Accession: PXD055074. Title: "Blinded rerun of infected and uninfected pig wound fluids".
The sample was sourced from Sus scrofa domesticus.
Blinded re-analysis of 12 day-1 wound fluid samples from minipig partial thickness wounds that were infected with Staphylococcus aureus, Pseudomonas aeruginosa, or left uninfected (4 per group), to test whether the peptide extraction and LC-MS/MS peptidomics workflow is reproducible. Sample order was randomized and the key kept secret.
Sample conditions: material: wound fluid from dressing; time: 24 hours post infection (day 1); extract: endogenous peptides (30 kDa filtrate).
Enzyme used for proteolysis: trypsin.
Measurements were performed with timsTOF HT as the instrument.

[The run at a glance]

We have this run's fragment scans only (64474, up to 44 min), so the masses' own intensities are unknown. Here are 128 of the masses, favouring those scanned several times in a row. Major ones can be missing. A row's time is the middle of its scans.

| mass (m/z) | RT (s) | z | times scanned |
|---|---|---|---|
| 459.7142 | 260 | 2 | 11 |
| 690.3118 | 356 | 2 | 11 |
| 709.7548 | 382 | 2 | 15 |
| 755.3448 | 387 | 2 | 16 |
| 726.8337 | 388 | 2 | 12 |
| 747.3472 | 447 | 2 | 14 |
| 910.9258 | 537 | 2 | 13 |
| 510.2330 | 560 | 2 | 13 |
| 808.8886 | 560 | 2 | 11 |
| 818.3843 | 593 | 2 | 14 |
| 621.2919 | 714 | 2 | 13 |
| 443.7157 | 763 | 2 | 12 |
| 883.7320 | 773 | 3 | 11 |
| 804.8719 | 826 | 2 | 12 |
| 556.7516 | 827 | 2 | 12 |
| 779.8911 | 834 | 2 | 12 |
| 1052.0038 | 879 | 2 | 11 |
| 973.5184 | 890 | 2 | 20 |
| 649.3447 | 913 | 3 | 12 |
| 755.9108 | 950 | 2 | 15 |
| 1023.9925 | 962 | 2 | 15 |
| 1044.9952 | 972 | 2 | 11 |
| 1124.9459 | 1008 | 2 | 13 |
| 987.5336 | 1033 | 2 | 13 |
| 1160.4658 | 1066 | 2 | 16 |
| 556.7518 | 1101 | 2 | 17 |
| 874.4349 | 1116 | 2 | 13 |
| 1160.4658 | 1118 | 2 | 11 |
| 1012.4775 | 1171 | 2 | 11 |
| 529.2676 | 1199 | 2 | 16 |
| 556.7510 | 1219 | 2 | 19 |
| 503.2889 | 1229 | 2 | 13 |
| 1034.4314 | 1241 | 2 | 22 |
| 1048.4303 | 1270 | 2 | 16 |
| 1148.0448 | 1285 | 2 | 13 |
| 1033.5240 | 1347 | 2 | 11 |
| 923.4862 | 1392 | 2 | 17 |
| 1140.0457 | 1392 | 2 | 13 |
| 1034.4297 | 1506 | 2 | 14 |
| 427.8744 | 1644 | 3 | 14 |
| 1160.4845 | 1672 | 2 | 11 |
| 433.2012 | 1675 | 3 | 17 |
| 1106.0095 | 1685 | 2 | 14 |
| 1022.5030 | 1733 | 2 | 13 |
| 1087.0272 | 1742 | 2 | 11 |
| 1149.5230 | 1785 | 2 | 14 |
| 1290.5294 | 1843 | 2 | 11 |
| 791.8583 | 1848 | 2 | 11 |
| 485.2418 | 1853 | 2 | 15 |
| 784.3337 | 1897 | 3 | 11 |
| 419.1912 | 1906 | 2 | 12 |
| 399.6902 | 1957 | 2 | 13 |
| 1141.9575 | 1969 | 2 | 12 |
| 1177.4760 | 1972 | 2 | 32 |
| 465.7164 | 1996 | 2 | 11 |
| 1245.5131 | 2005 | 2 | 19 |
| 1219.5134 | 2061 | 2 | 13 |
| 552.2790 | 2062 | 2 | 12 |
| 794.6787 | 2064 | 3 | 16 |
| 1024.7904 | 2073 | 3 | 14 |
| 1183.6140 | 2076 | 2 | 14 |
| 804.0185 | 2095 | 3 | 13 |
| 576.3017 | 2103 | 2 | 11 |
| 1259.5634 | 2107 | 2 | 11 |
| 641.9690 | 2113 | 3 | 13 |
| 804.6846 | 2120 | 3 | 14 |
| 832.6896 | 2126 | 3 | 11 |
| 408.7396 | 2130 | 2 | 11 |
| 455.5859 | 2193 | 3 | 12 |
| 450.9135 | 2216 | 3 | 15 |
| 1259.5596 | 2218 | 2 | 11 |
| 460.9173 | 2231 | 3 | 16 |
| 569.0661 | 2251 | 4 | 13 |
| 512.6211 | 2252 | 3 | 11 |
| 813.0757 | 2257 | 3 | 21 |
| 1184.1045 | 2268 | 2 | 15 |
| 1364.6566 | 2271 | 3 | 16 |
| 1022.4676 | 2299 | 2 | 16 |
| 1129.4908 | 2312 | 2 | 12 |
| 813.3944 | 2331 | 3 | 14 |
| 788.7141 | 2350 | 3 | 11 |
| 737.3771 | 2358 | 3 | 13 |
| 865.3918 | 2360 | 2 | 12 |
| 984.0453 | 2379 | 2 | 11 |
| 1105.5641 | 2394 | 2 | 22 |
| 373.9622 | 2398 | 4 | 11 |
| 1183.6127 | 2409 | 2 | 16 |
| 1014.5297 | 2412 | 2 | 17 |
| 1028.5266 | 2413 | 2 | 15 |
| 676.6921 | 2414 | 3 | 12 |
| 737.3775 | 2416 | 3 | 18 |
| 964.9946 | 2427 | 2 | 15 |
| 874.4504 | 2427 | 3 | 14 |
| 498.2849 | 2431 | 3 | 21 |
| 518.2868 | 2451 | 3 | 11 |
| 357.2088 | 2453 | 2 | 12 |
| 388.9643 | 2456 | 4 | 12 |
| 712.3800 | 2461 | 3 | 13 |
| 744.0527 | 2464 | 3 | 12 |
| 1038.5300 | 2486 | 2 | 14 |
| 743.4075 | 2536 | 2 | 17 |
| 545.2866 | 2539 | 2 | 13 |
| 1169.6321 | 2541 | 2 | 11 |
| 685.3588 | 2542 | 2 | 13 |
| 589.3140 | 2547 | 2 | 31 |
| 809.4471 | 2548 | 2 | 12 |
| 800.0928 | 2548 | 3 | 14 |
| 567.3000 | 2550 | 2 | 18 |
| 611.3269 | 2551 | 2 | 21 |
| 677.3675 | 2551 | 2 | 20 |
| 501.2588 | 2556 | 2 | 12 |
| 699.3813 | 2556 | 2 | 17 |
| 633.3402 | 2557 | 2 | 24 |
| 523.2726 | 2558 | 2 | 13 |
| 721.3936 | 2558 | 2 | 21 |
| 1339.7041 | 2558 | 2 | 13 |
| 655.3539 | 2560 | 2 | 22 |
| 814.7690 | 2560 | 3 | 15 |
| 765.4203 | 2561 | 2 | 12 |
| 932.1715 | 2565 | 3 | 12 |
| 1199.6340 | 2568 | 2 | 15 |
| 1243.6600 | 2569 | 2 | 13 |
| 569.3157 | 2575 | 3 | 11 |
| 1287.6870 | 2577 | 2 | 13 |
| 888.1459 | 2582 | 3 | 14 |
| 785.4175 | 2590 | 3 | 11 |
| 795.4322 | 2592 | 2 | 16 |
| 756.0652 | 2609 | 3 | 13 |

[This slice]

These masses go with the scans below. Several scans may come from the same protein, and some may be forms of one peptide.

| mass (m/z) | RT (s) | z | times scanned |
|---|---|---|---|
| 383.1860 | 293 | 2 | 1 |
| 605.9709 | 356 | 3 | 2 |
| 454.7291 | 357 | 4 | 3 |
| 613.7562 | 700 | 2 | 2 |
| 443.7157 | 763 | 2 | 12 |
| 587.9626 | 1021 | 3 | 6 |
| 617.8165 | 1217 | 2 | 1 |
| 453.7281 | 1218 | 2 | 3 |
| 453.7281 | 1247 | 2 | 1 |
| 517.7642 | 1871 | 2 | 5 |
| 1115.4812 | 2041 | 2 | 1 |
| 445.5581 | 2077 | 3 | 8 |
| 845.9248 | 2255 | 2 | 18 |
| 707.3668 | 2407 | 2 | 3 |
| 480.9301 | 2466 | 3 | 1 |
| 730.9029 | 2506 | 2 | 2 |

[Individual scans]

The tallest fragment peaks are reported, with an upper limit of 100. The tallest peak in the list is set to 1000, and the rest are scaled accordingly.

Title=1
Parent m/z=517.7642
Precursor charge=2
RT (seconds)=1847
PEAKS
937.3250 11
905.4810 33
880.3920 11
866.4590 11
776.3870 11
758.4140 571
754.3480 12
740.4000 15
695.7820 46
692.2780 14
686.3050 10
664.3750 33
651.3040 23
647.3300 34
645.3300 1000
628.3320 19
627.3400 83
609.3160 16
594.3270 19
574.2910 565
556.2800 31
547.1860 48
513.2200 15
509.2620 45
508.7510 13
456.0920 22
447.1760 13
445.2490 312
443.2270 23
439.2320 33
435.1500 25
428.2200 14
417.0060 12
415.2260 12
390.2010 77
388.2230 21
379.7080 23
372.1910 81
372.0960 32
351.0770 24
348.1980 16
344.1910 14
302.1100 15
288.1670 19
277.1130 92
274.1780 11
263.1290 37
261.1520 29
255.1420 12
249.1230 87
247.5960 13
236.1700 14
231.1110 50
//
Putative IDs:
* EFLAEGGGVR, almost certain, 99%
Protein: Fibrinogen alpha chain (A0A8D1JIP8)
Identified fragments: 388.2230: y4, 445.2490: y5, 574.2910: y6, 645.3300: y7, 758.4140: y8, 379.7080: y8++, 905.4810: y9, 277.1130: b2, 390.2010: b3, 428.2200: y5-NH3, 556.2800: y6-H2O, 740.4000: y8-H2O, 372.1910: b3-H2O, 443.2270: b4-H2O, 686.3050: b7-H2O, 249.1230: a2, 508.7510: precursor-H2O++

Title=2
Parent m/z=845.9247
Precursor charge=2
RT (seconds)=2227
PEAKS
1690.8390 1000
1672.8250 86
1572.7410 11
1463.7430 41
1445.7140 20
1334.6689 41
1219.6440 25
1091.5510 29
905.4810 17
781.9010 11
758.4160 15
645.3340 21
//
Relative to scan 1, this peptide measures about 656.32 Da heavier. Shared peaks include scan 1's y7, y8 and y9.
Putative IDs:
* EVQDKGEFLAEGGGVR, highly likely, 90%
Protein: Fibrinogen alpha chain (A0A8D1JIP8)
Identified fragments: 645.3340: y7, 758.4160: y8, 905.4810: y9, 1091.5510: y11, 1219.6440: y12, 1334.6689: y13, 1445.7140: y14-NH3, 1690.8390: precursor

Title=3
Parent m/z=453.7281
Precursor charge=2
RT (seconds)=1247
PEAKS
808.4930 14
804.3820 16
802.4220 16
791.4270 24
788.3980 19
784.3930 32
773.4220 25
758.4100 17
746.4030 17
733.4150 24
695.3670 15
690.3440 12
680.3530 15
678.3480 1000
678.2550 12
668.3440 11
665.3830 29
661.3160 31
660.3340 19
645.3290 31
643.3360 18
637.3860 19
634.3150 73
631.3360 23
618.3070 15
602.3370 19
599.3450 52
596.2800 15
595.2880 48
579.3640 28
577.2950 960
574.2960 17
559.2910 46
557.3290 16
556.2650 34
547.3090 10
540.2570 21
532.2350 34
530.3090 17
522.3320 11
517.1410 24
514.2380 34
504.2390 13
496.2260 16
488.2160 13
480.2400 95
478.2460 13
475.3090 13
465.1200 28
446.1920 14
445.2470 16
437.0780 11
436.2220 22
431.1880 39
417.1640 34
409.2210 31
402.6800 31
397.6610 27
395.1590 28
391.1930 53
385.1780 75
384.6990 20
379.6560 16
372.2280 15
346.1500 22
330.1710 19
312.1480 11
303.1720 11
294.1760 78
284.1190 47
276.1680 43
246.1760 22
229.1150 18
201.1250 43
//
Putative IDs:
* DITPADFK, almost certain, 98%
Protein: Fibrinogen alpha chain (A0A8D1JIP8)
Identified fragments: 294.1760: y2, 480.2400: y4, 577.2950: y5, 678.3480: y6, 791.4270: y7, 229.1150: b2, 330.1710: b3, 276.1680: y2-H2O, 391.1930: y3-H2O, 559.2910: y5-H2O, 660.3340: y6-H2O, 661.3160: y6-NH3, 773.4220: y7-H2O, 312.1480: b3-H2O, 201.1250: a2, 431.1880: PADF internal

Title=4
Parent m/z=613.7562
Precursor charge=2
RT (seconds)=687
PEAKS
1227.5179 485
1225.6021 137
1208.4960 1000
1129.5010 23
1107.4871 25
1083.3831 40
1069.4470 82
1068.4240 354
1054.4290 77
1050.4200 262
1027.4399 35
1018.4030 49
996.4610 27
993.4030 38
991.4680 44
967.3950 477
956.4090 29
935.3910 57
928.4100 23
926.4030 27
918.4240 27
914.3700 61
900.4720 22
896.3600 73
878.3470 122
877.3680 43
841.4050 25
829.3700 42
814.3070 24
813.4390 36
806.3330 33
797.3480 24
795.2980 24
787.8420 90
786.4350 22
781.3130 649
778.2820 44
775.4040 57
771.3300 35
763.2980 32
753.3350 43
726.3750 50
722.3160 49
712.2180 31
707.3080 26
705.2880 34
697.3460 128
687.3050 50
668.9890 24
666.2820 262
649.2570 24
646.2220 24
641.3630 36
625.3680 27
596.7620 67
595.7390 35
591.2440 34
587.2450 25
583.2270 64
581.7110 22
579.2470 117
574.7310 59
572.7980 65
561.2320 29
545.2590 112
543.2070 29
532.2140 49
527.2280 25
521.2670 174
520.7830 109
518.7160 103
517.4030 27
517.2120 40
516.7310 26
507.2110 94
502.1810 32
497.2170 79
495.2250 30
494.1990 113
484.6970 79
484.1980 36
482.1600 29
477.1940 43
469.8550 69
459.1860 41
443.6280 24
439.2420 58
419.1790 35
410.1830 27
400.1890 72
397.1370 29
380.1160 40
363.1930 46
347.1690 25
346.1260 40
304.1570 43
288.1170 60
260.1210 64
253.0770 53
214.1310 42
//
Putative IDs:
* TGTWDSGHPDPG, almost certain, 99%
Protein: Fibrinogen alpha chain (A0A8D1JIP8)
Identified fragments: 288.1170: y3, 579.2470: y6, 666.2820: y7, 781.3130: y8, 967.3950: y9, 484.1980: y9++, 1068.4240: y10, 260.1210: b3, 561.2320: b5, 705.2880: b7, 1054.4290: b10, 763.2980: y8-H2O, 1050.4200: y10-H2O, 518.7160: b10-H2O++

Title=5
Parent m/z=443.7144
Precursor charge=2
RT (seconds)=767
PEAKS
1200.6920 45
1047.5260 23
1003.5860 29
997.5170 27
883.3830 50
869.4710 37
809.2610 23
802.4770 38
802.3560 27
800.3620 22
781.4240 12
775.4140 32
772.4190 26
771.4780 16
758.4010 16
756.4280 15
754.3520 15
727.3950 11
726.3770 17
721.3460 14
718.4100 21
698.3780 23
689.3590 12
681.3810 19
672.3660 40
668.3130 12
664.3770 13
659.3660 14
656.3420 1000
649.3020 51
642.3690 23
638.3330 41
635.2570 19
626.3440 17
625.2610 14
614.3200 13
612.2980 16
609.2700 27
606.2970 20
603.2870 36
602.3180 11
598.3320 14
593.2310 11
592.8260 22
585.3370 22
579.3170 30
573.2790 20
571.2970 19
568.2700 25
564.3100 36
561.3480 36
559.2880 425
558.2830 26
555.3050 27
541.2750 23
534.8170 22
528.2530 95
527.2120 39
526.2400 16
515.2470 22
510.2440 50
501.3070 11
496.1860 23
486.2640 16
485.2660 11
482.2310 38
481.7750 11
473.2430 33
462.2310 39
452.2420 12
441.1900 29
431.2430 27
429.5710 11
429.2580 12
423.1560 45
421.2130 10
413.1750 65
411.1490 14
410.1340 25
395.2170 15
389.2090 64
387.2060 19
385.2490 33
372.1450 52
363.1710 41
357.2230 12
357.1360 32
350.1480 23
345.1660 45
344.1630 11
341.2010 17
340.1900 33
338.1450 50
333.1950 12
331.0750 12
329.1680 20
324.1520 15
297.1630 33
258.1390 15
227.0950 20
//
Putative IDs:
* ETPPEWK, highly likely, 90%
Protein: Fibrinogen alpha chain (A0A8D1JIP8)
Identified fragments: 333.1950: y2, 462.2310: y3, 559.2880: y4, 656.3420: y5, 541.2750: y4-H2O, 638.3330: y5-H2O

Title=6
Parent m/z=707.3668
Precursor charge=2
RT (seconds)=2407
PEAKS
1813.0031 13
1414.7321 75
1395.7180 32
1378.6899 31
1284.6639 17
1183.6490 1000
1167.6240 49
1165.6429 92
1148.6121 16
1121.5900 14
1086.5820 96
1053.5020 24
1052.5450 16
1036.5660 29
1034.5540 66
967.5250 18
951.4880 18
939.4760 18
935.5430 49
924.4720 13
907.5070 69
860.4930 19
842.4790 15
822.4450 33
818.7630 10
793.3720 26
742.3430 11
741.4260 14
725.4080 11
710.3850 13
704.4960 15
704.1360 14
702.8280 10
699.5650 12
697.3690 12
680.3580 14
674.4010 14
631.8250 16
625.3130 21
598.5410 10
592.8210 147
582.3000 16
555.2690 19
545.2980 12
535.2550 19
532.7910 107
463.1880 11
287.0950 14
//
Against scan 5, this peptide measures about 527.30 Da heavier. Shifted by that mass: that scan's y2 to 860.4930 (y7 here), y4 to 1086.5820 (y9 here), y5 to 1183.6490 (y10 here).
Putative IDs:
* ETPPEWKALLET, almost certain, 99%
Protein: Fibrinogen alpha chain (A0A8D1JIP8)
Identified fragments: 674.4010: y6, 860.4930: y7, 1086.5820: y9, 1183.6490: y10, 1284.6639: y11, 1052.5450: b9, 1165.6429: b10, 842.4790: y7-H2O, 1148.6121: b10-NH3

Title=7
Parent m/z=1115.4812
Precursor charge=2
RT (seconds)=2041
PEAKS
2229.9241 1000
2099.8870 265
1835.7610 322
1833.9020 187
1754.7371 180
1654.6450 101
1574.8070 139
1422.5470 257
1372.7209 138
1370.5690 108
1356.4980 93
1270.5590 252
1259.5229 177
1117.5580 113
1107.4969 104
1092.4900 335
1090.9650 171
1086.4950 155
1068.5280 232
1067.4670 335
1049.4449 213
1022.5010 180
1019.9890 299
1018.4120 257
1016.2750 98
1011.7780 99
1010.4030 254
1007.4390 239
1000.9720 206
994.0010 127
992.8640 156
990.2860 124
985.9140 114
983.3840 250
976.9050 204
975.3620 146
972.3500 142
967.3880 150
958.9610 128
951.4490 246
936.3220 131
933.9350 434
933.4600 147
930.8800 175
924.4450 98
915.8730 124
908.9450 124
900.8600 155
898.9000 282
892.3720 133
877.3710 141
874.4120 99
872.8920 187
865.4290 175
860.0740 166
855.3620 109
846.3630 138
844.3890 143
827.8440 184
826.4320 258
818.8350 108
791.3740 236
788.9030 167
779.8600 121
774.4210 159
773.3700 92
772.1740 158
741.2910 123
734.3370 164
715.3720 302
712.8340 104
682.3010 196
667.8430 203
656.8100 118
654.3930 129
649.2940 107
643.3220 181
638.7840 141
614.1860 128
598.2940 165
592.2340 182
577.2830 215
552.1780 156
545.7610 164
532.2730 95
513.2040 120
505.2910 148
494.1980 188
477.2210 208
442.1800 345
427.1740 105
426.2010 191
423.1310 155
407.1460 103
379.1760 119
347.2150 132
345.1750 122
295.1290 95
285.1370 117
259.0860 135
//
Putative IDs:
* GDFSNANNNDNIYSQVSEEL, about even, 60%
Protein: Fibrinogen alpha chain (A0A8D1JIP8), if the peptide is right
Identified fragments: 477.2210: y4, 791.3740: y7, 592.2340: b6, 1654.6450: b15, 773.3700: y7-H2O, 1422.5470: b13-NH3

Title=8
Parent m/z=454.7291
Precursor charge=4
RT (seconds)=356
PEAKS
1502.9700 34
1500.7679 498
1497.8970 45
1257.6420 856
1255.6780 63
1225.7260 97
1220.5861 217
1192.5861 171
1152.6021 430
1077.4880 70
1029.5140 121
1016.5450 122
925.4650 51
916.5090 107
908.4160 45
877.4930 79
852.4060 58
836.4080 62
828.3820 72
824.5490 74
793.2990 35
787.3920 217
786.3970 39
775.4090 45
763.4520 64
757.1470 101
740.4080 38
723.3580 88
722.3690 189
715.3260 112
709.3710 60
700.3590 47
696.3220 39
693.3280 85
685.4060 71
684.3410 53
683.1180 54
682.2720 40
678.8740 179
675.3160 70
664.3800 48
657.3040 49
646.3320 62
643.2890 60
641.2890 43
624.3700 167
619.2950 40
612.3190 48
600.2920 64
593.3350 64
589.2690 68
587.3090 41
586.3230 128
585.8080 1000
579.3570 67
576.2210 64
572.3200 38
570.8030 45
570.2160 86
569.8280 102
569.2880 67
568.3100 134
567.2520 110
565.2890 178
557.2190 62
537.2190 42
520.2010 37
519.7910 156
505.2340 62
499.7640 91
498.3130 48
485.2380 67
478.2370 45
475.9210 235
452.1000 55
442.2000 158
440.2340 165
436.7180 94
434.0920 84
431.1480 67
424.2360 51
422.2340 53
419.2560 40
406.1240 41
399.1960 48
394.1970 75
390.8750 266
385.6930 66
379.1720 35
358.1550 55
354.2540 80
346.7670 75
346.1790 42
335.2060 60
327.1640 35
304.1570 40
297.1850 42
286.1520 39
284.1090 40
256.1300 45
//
Putative IDs:
* EVSGSVSPGTKSEVHTSK, highly likely, 90%
Protein: Fibrinogen alpha chain (A0A8D1JIP8)
Identified fragments: 700.3590: y6, 787.3920: y7, 394.1970: y7++, 1016.5450: y9, 585.8080: y11++, 390.8750: y11+++, 1257.6420: y12, 722.3690: y14++, 1500.7679: y15, 1029.5140: b11, 385.6930: y7-NH3++, 499.7640: y9-H2O++, 1152.6021: y11-H2O, 442.2000: b5-H2O, 256.1300: PGT internal

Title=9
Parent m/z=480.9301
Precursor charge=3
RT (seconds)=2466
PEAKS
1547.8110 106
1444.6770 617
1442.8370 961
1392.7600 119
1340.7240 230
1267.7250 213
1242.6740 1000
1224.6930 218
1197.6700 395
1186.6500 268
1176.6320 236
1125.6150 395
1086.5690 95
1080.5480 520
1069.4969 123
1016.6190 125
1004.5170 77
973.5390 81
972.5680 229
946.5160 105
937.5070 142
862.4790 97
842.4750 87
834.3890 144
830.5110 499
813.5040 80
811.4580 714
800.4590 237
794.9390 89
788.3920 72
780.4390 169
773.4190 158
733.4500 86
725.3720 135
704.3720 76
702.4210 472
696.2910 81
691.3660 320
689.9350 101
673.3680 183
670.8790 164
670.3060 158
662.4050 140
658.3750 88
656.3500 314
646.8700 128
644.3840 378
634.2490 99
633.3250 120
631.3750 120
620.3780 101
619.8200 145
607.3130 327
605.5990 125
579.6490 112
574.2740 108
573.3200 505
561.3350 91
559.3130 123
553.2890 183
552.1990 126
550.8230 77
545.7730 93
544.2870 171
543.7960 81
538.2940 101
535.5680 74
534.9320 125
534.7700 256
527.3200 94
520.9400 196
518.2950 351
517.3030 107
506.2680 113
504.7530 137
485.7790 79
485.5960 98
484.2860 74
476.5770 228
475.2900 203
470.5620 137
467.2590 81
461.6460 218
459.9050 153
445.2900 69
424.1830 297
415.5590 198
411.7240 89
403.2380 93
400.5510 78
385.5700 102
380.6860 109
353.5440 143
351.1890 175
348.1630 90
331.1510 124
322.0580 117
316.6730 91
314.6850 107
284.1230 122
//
Putative IDs:
* TPPEWKALLETR, almost certain, 99%
Protein: Fibrinogen alpha chain (A0A8D1JIP8)
Identified fragments: 518.2950: y4, 631.3750: y5, 702.4210: y6, 830.5110: y7, 573.3200: y9++, 1242.6740: y10, 1224.6930: y10-H2O

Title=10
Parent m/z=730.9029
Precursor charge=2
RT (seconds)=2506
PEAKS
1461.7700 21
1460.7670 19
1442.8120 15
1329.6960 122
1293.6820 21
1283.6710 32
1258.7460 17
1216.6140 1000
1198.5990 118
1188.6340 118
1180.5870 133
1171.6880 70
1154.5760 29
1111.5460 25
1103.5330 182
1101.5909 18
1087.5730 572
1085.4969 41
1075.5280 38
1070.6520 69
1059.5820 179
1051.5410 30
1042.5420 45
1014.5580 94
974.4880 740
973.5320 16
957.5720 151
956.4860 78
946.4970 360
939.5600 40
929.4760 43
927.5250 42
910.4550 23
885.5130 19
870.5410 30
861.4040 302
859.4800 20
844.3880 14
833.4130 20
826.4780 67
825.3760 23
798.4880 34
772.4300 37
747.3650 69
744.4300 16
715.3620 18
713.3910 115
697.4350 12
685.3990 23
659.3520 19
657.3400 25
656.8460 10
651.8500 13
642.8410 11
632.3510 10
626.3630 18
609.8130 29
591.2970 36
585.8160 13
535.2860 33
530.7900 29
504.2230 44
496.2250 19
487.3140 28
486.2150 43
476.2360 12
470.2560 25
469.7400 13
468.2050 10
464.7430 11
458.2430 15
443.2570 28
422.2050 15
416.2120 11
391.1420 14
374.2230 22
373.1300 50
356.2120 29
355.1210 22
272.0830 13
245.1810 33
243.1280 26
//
Putative IDs:
* DSSTLSRNIIELL, almost certain, 99%
Protein: Fibrinogen alpha chain (A0A8D1JIP8)
Identified fragments: 374.2230: y3, 487.3140: y4, 870.5410: y7, 957.5720: y8, 1070.6520: y9, 1171.6880: y10, 1258.7460: y11, 391.1420: b4, 504.2230: b5, 747.3650: b7, 861.4040: b8, 974.4880: b9, 1087.5730: b10, 1216.6140: b11, 1329.6960: b12, 356.2120: y3-H2O, 939.5600: y8-H2O, 272.0830: b3-H2O, 373.1300: b4-H2O, 486.2150: b5-H2O, 844.3880: b8-NH3, 422.2050: b8-H2O++, 956.4860: b9-H2O, 535.2860: b10-H2O++, 1198.5990: b11-H2O, 656.8460: b12-NH3++, 476.2360: a5, 833.4130: a8, 946.4970: a9, 1059.5820: a10

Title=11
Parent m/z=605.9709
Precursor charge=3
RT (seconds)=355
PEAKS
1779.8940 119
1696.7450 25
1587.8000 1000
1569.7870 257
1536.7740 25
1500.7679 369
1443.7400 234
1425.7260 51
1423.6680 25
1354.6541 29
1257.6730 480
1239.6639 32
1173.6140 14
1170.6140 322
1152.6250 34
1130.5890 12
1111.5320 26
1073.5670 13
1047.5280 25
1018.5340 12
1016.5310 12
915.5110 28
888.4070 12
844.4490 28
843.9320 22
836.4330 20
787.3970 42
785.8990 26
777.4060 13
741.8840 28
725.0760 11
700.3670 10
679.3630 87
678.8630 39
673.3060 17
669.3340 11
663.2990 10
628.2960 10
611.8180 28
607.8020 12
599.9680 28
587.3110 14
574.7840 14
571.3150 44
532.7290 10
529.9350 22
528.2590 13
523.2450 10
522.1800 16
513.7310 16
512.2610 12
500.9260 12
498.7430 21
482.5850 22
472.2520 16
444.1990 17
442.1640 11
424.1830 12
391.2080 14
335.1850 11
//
Same neutral mass as scan 8, in a different charge state and at about the same time. The peaks in common include that scan's y6, y7, y9 and y15.
Putative IDs:
* EVSGSVSPGTKSEVHTSK, almost certain, 99%
Protein: Fibrinogen alpha chain (A0A8D1JIP8)
Identified fragments: 472.2520: y4, 571.3150: y5, 700.3670: y6, 787.3970: y7, 1016.5310: y9, 1073.5670: y10, 1170.6140: y11, 678.8630: y13++, 1443.7400: y14, 1500.7679: y15, 500.9260: y15+++, 1587.8000: y16, 529.9350: y16+++, 843.9320: y17++, 1425.7260: y14-H2O, 741.8840: y15-H2O++, 1569.7870: y16-H2O, 785.8990: y16-NH3++, 628.2960: b7-H2O, 599.9680: precursor-H2O+++

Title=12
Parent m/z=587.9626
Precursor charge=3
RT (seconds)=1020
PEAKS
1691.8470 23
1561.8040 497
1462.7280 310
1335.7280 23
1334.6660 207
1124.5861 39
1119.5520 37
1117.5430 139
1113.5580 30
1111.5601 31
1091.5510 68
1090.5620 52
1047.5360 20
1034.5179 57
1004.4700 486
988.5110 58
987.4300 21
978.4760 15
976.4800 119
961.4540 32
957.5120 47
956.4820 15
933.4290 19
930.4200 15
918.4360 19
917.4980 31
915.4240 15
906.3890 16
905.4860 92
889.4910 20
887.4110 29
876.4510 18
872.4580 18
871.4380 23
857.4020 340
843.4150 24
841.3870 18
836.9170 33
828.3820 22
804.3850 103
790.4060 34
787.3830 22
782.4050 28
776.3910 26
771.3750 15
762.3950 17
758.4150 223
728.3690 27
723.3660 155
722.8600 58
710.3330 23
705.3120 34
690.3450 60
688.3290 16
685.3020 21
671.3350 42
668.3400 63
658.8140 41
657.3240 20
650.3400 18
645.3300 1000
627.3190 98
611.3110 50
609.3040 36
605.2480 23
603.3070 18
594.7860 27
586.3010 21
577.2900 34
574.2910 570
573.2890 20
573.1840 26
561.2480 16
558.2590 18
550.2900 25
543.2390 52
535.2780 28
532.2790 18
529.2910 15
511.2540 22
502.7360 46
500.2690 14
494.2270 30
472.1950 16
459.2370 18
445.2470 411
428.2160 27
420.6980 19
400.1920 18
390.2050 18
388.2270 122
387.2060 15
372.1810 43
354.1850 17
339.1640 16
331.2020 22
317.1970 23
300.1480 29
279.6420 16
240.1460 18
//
Against scan 2, this peptide measures about 71.03 Da heavier. The peaks in common include that scan's y7, y8, y9, y11 and y13.
Putative IDs:
* AEVQDKGEFLAEGGGVR, almost certain, 99%
Protein: Fibrinogen alpha chain (A0A8D1JIP8)
Identified fragments: 388.2270: y4, 445.2470: y5, 574.2910: y6, 645.3300: y7, 758.4150: y8, 905.4860: y9, 1034.5179: y10, 1091.5510: y11, 1334.6660: y13, 1462.7280: y14, 1561.8040: y15, 428.2160: b4, 543.2390: b5, 671.3350: b6, 728.3690: b7, 857.4020: b8, 1004.4700: b9, 502.7360: b9++, 1117.5430: b10, 627.3190: y7-H2O, 722.8600: y14-H2O++, 723.3660: y14-NH3++, 836.9170: y16-H2O++, 710.3330: b7-H2O, 420.6980: b8-NH3++, 987.4300: b9-NH3, 494.2270: b9-NH3++, 390.2050: EFL internal

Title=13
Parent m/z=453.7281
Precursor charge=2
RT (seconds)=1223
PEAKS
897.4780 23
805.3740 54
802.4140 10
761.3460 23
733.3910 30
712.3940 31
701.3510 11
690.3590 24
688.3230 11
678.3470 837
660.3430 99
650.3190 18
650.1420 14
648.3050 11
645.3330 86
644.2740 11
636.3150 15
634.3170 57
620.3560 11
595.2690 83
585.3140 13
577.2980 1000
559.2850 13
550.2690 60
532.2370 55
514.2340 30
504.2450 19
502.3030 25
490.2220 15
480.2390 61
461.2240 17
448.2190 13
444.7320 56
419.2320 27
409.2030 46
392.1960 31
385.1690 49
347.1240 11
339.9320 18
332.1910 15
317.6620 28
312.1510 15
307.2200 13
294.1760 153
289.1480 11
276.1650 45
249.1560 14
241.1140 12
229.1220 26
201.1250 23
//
Same precursor as scan 3 and at about the same time. The peaks in common include that scan's b2, y2, y4, y5 and y6.
Putative IDs:
* DITPADFK, almost certain, 99%
Protein: Fibrinogen alpha chain (A0A8D1JIP8)
Identified fragments: 294.1760: y2, 409.2030: y3, 480.2390: y4, 577.2980: y5, 289.1480: y5++, 678.3470: y6, 229.1220: b2, 276.1650: y2-H2O, 559.2850: y5-H2O, 660.3430: y6-H2O, 312.1510: b3-H2O, 595.2690: b6-H2O, 201.1250: a2, 444.7320: precursor-H2O++, 385.1690: TPAD internal

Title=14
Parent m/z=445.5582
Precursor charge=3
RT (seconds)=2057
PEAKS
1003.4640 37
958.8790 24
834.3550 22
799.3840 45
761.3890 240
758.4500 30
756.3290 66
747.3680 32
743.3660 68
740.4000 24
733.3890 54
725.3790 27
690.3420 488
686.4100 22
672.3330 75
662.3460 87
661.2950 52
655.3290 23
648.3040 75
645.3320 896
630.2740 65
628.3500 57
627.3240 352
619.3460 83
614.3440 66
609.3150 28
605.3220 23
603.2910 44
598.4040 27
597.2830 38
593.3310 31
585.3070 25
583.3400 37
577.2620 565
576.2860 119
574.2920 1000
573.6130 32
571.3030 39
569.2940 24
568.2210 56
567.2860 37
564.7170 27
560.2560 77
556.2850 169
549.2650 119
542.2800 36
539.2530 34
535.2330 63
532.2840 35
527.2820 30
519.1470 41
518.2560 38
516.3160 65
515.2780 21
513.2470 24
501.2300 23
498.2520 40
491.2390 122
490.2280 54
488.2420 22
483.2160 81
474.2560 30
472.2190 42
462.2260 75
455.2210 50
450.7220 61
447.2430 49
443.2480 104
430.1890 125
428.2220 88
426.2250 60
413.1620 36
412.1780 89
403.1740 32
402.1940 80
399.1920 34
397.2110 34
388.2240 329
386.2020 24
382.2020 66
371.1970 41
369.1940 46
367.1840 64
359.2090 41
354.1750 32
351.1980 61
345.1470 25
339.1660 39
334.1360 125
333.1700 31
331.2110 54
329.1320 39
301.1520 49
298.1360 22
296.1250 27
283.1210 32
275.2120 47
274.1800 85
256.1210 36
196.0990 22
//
Compared with scan 1, the neutral mass is about 300.14 Da heavier. The peaks in common include scan 1's y4, y6 and y7. Moved by the same mass: that scan's b2 to 577.2620 (b5 here), b3 to 690.3420 (b6 here).
Putative IDs:
* DKGEFLAEGGGVR, almost certain, 99%
Protein: Fibrinogen alpha chain (A0A8D1JIP8)
Identified fragments: 331.2110: y3, 388.2240: y4, 574.2920: y6, 645.3320: y7, 301.1520: b3, 430.1890: b4, 577.2620: b5, 690.3420: b6, 761.3890: b7, 371.1970: y4-NH3, 428.2220: y5-NH3, 556.2850: y6-H2O, 627.3240: y7-H2O, 740.4000: y8-H2O, 412.1780: b4-H2O, 413.1620: b4-NH3, 672.3330: b6-H2O, 743.3660: b7-H2O, 549.2650: a5, 733.3890: a7

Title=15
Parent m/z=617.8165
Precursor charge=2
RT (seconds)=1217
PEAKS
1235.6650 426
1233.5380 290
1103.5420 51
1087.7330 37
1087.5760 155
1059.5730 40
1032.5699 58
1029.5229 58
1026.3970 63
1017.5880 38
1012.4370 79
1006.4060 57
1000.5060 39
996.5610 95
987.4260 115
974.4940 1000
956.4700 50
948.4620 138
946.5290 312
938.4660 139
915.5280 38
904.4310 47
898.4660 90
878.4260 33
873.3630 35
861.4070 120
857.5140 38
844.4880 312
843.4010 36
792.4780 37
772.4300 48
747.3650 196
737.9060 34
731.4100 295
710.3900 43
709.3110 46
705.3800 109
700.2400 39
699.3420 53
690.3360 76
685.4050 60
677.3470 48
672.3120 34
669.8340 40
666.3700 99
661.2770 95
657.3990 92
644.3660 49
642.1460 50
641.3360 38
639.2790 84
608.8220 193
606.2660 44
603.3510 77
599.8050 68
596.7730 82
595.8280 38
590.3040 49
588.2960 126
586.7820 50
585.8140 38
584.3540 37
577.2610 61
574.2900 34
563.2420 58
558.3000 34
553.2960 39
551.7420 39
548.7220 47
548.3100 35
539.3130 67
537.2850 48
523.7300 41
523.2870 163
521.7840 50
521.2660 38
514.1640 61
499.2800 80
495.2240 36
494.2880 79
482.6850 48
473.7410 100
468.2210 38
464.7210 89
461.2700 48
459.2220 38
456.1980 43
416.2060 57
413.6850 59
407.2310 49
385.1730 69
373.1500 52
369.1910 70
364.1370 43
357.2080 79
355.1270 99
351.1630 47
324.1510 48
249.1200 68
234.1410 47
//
Relative to scan 10, this peptide measures about 226.17 Da lighter. The peaks in common include that scan's b7, b8, b9 and b10. Moved by the same mass: scan 10's y7 to 644.3660 (y5 here), y8 to 731.4100 (y6 here), y9 to 844.4880 (y7 here), y11 to 1032.5699 (y9 here).
Putative IDs:
* DSSTLSRNIIE, almost certain, 99%
Protein: Fibrinogen alpha chain (A0A8D1JIP8)
Identified fragments: 644.3660: y5, 731.4100: y6, 844.4880: y7, 1032.5699: y9, 747.3650: b7, 861.4070: b8, 974.4940: b9, 1087.5760: b10, 843.4010: b8-H2O

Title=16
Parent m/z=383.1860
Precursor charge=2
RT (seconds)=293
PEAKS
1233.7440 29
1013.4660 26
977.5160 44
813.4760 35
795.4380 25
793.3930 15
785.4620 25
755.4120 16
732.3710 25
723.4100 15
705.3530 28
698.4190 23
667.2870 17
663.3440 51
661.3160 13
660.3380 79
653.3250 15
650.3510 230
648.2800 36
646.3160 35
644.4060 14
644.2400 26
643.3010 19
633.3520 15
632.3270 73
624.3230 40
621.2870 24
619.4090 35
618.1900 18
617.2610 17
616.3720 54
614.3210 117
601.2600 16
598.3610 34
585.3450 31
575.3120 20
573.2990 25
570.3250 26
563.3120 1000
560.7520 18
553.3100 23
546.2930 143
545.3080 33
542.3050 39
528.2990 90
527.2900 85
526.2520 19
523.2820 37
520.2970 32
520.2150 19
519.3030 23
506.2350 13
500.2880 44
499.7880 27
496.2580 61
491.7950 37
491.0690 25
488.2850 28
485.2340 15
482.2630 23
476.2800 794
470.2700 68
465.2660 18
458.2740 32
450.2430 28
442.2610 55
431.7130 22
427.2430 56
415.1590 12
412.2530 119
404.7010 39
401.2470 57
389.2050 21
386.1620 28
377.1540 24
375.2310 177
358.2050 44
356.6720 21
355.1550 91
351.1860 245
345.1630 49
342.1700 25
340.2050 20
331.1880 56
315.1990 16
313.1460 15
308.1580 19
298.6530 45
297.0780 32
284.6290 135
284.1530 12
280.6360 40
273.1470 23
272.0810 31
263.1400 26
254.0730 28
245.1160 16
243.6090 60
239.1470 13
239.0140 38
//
Putative IDs:
* DSSTLSR, highly likely, 95%
Protein: Fibrinogen alpha chain (A0A8D1JIP8)
Identified fragments: 375.2310: y3, 476.2800: y4, 563.3120: y5, 650.3510: y6, 358.2050: y3-NH3, 458.2740: y4-H2O, 545.3080: y5-H2O, 546.2930: y5-NH3, 632.3270: y6-H2O, 389.2050: SSTL internal

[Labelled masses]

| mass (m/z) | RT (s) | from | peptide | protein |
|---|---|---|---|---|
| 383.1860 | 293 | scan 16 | DSSTLSR | Fibrinogen alpha chain (A0A8D1JIP8) |
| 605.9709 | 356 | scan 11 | EVSGSVSPGTKSEVHTSK | Fibrinogen alpha chain (A0A8D1JIP8) |
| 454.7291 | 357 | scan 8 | EVSGSVSPGTKSEVHTSK | Fibrinogen alpha chain (A0A8D1JIP8) |
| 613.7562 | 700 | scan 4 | TGTWDSGHPDPG | Fibrinogen alpha chain (A0A8D1JIP8) |
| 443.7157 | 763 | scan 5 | ETPPEWK | Fibrinogen alpha chain (A0A8D1JIP8) |
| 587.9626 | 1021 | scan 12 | AEVQDKGEFLAEGGGVR | Fibrinogen alpha chain (A0A8D1JIP8) |
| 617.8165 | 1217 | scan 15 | DSSTLSRNIIE | Fibrinogen alpha chain (A0A8D1JIP8) |
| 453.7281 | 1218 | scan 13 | DITPADFK | Fibrinogen alpha chain (A0A8D1JIP8) |
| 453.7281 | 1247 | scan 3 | DITPADFK | Fibrinogen alpha chain (A0A8D1JIP8) |
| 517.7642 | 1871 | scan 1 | EFLAEGGGVR | Fibrinogen alpha chain (A0A8D1JIP8) |
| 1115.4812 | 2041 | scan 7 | GDFSNANNNDNIYSQVSEEL (uncertain) | Fibrinogen alpha chain (A0A8D1JIP8), if the peptide is right |
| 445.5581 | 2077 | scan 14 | DKGEFLAEGGGVR | Fibrinogen alpha chain (A0A8D1JIP8) |
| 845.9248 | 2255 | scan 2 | EVQDKGEFLAEGGGVR | Fibrinogen alpha chain (A0A8D1JIP8) |
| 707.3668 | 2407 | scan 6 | ETPPEWKALLET | Fibrinogen alpha chain (A0A8D1JIP8) |
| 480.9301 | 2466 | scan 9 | TPPEWKALLETR | Fibrinogen alpha chain (A0A8D1JIP8) |
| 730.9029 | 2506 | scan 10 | DSSTLSRNIIELL | Fibrinogen alpha chain (A0A8D1JIP8) |

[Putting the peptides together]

- Scans 1, 2, 3, 4, 5, 6, 8, 9, 10, 11, 12, 13, 14, 15 and 16: 13 peptides of Fibrinogen alpha chain (A0A8D1JIP8). These scans cover residues 20-36, 102-114, 232-239, 244-256, 341-352 and 480-497 of its 923 residues. Scan 7 may belong here too.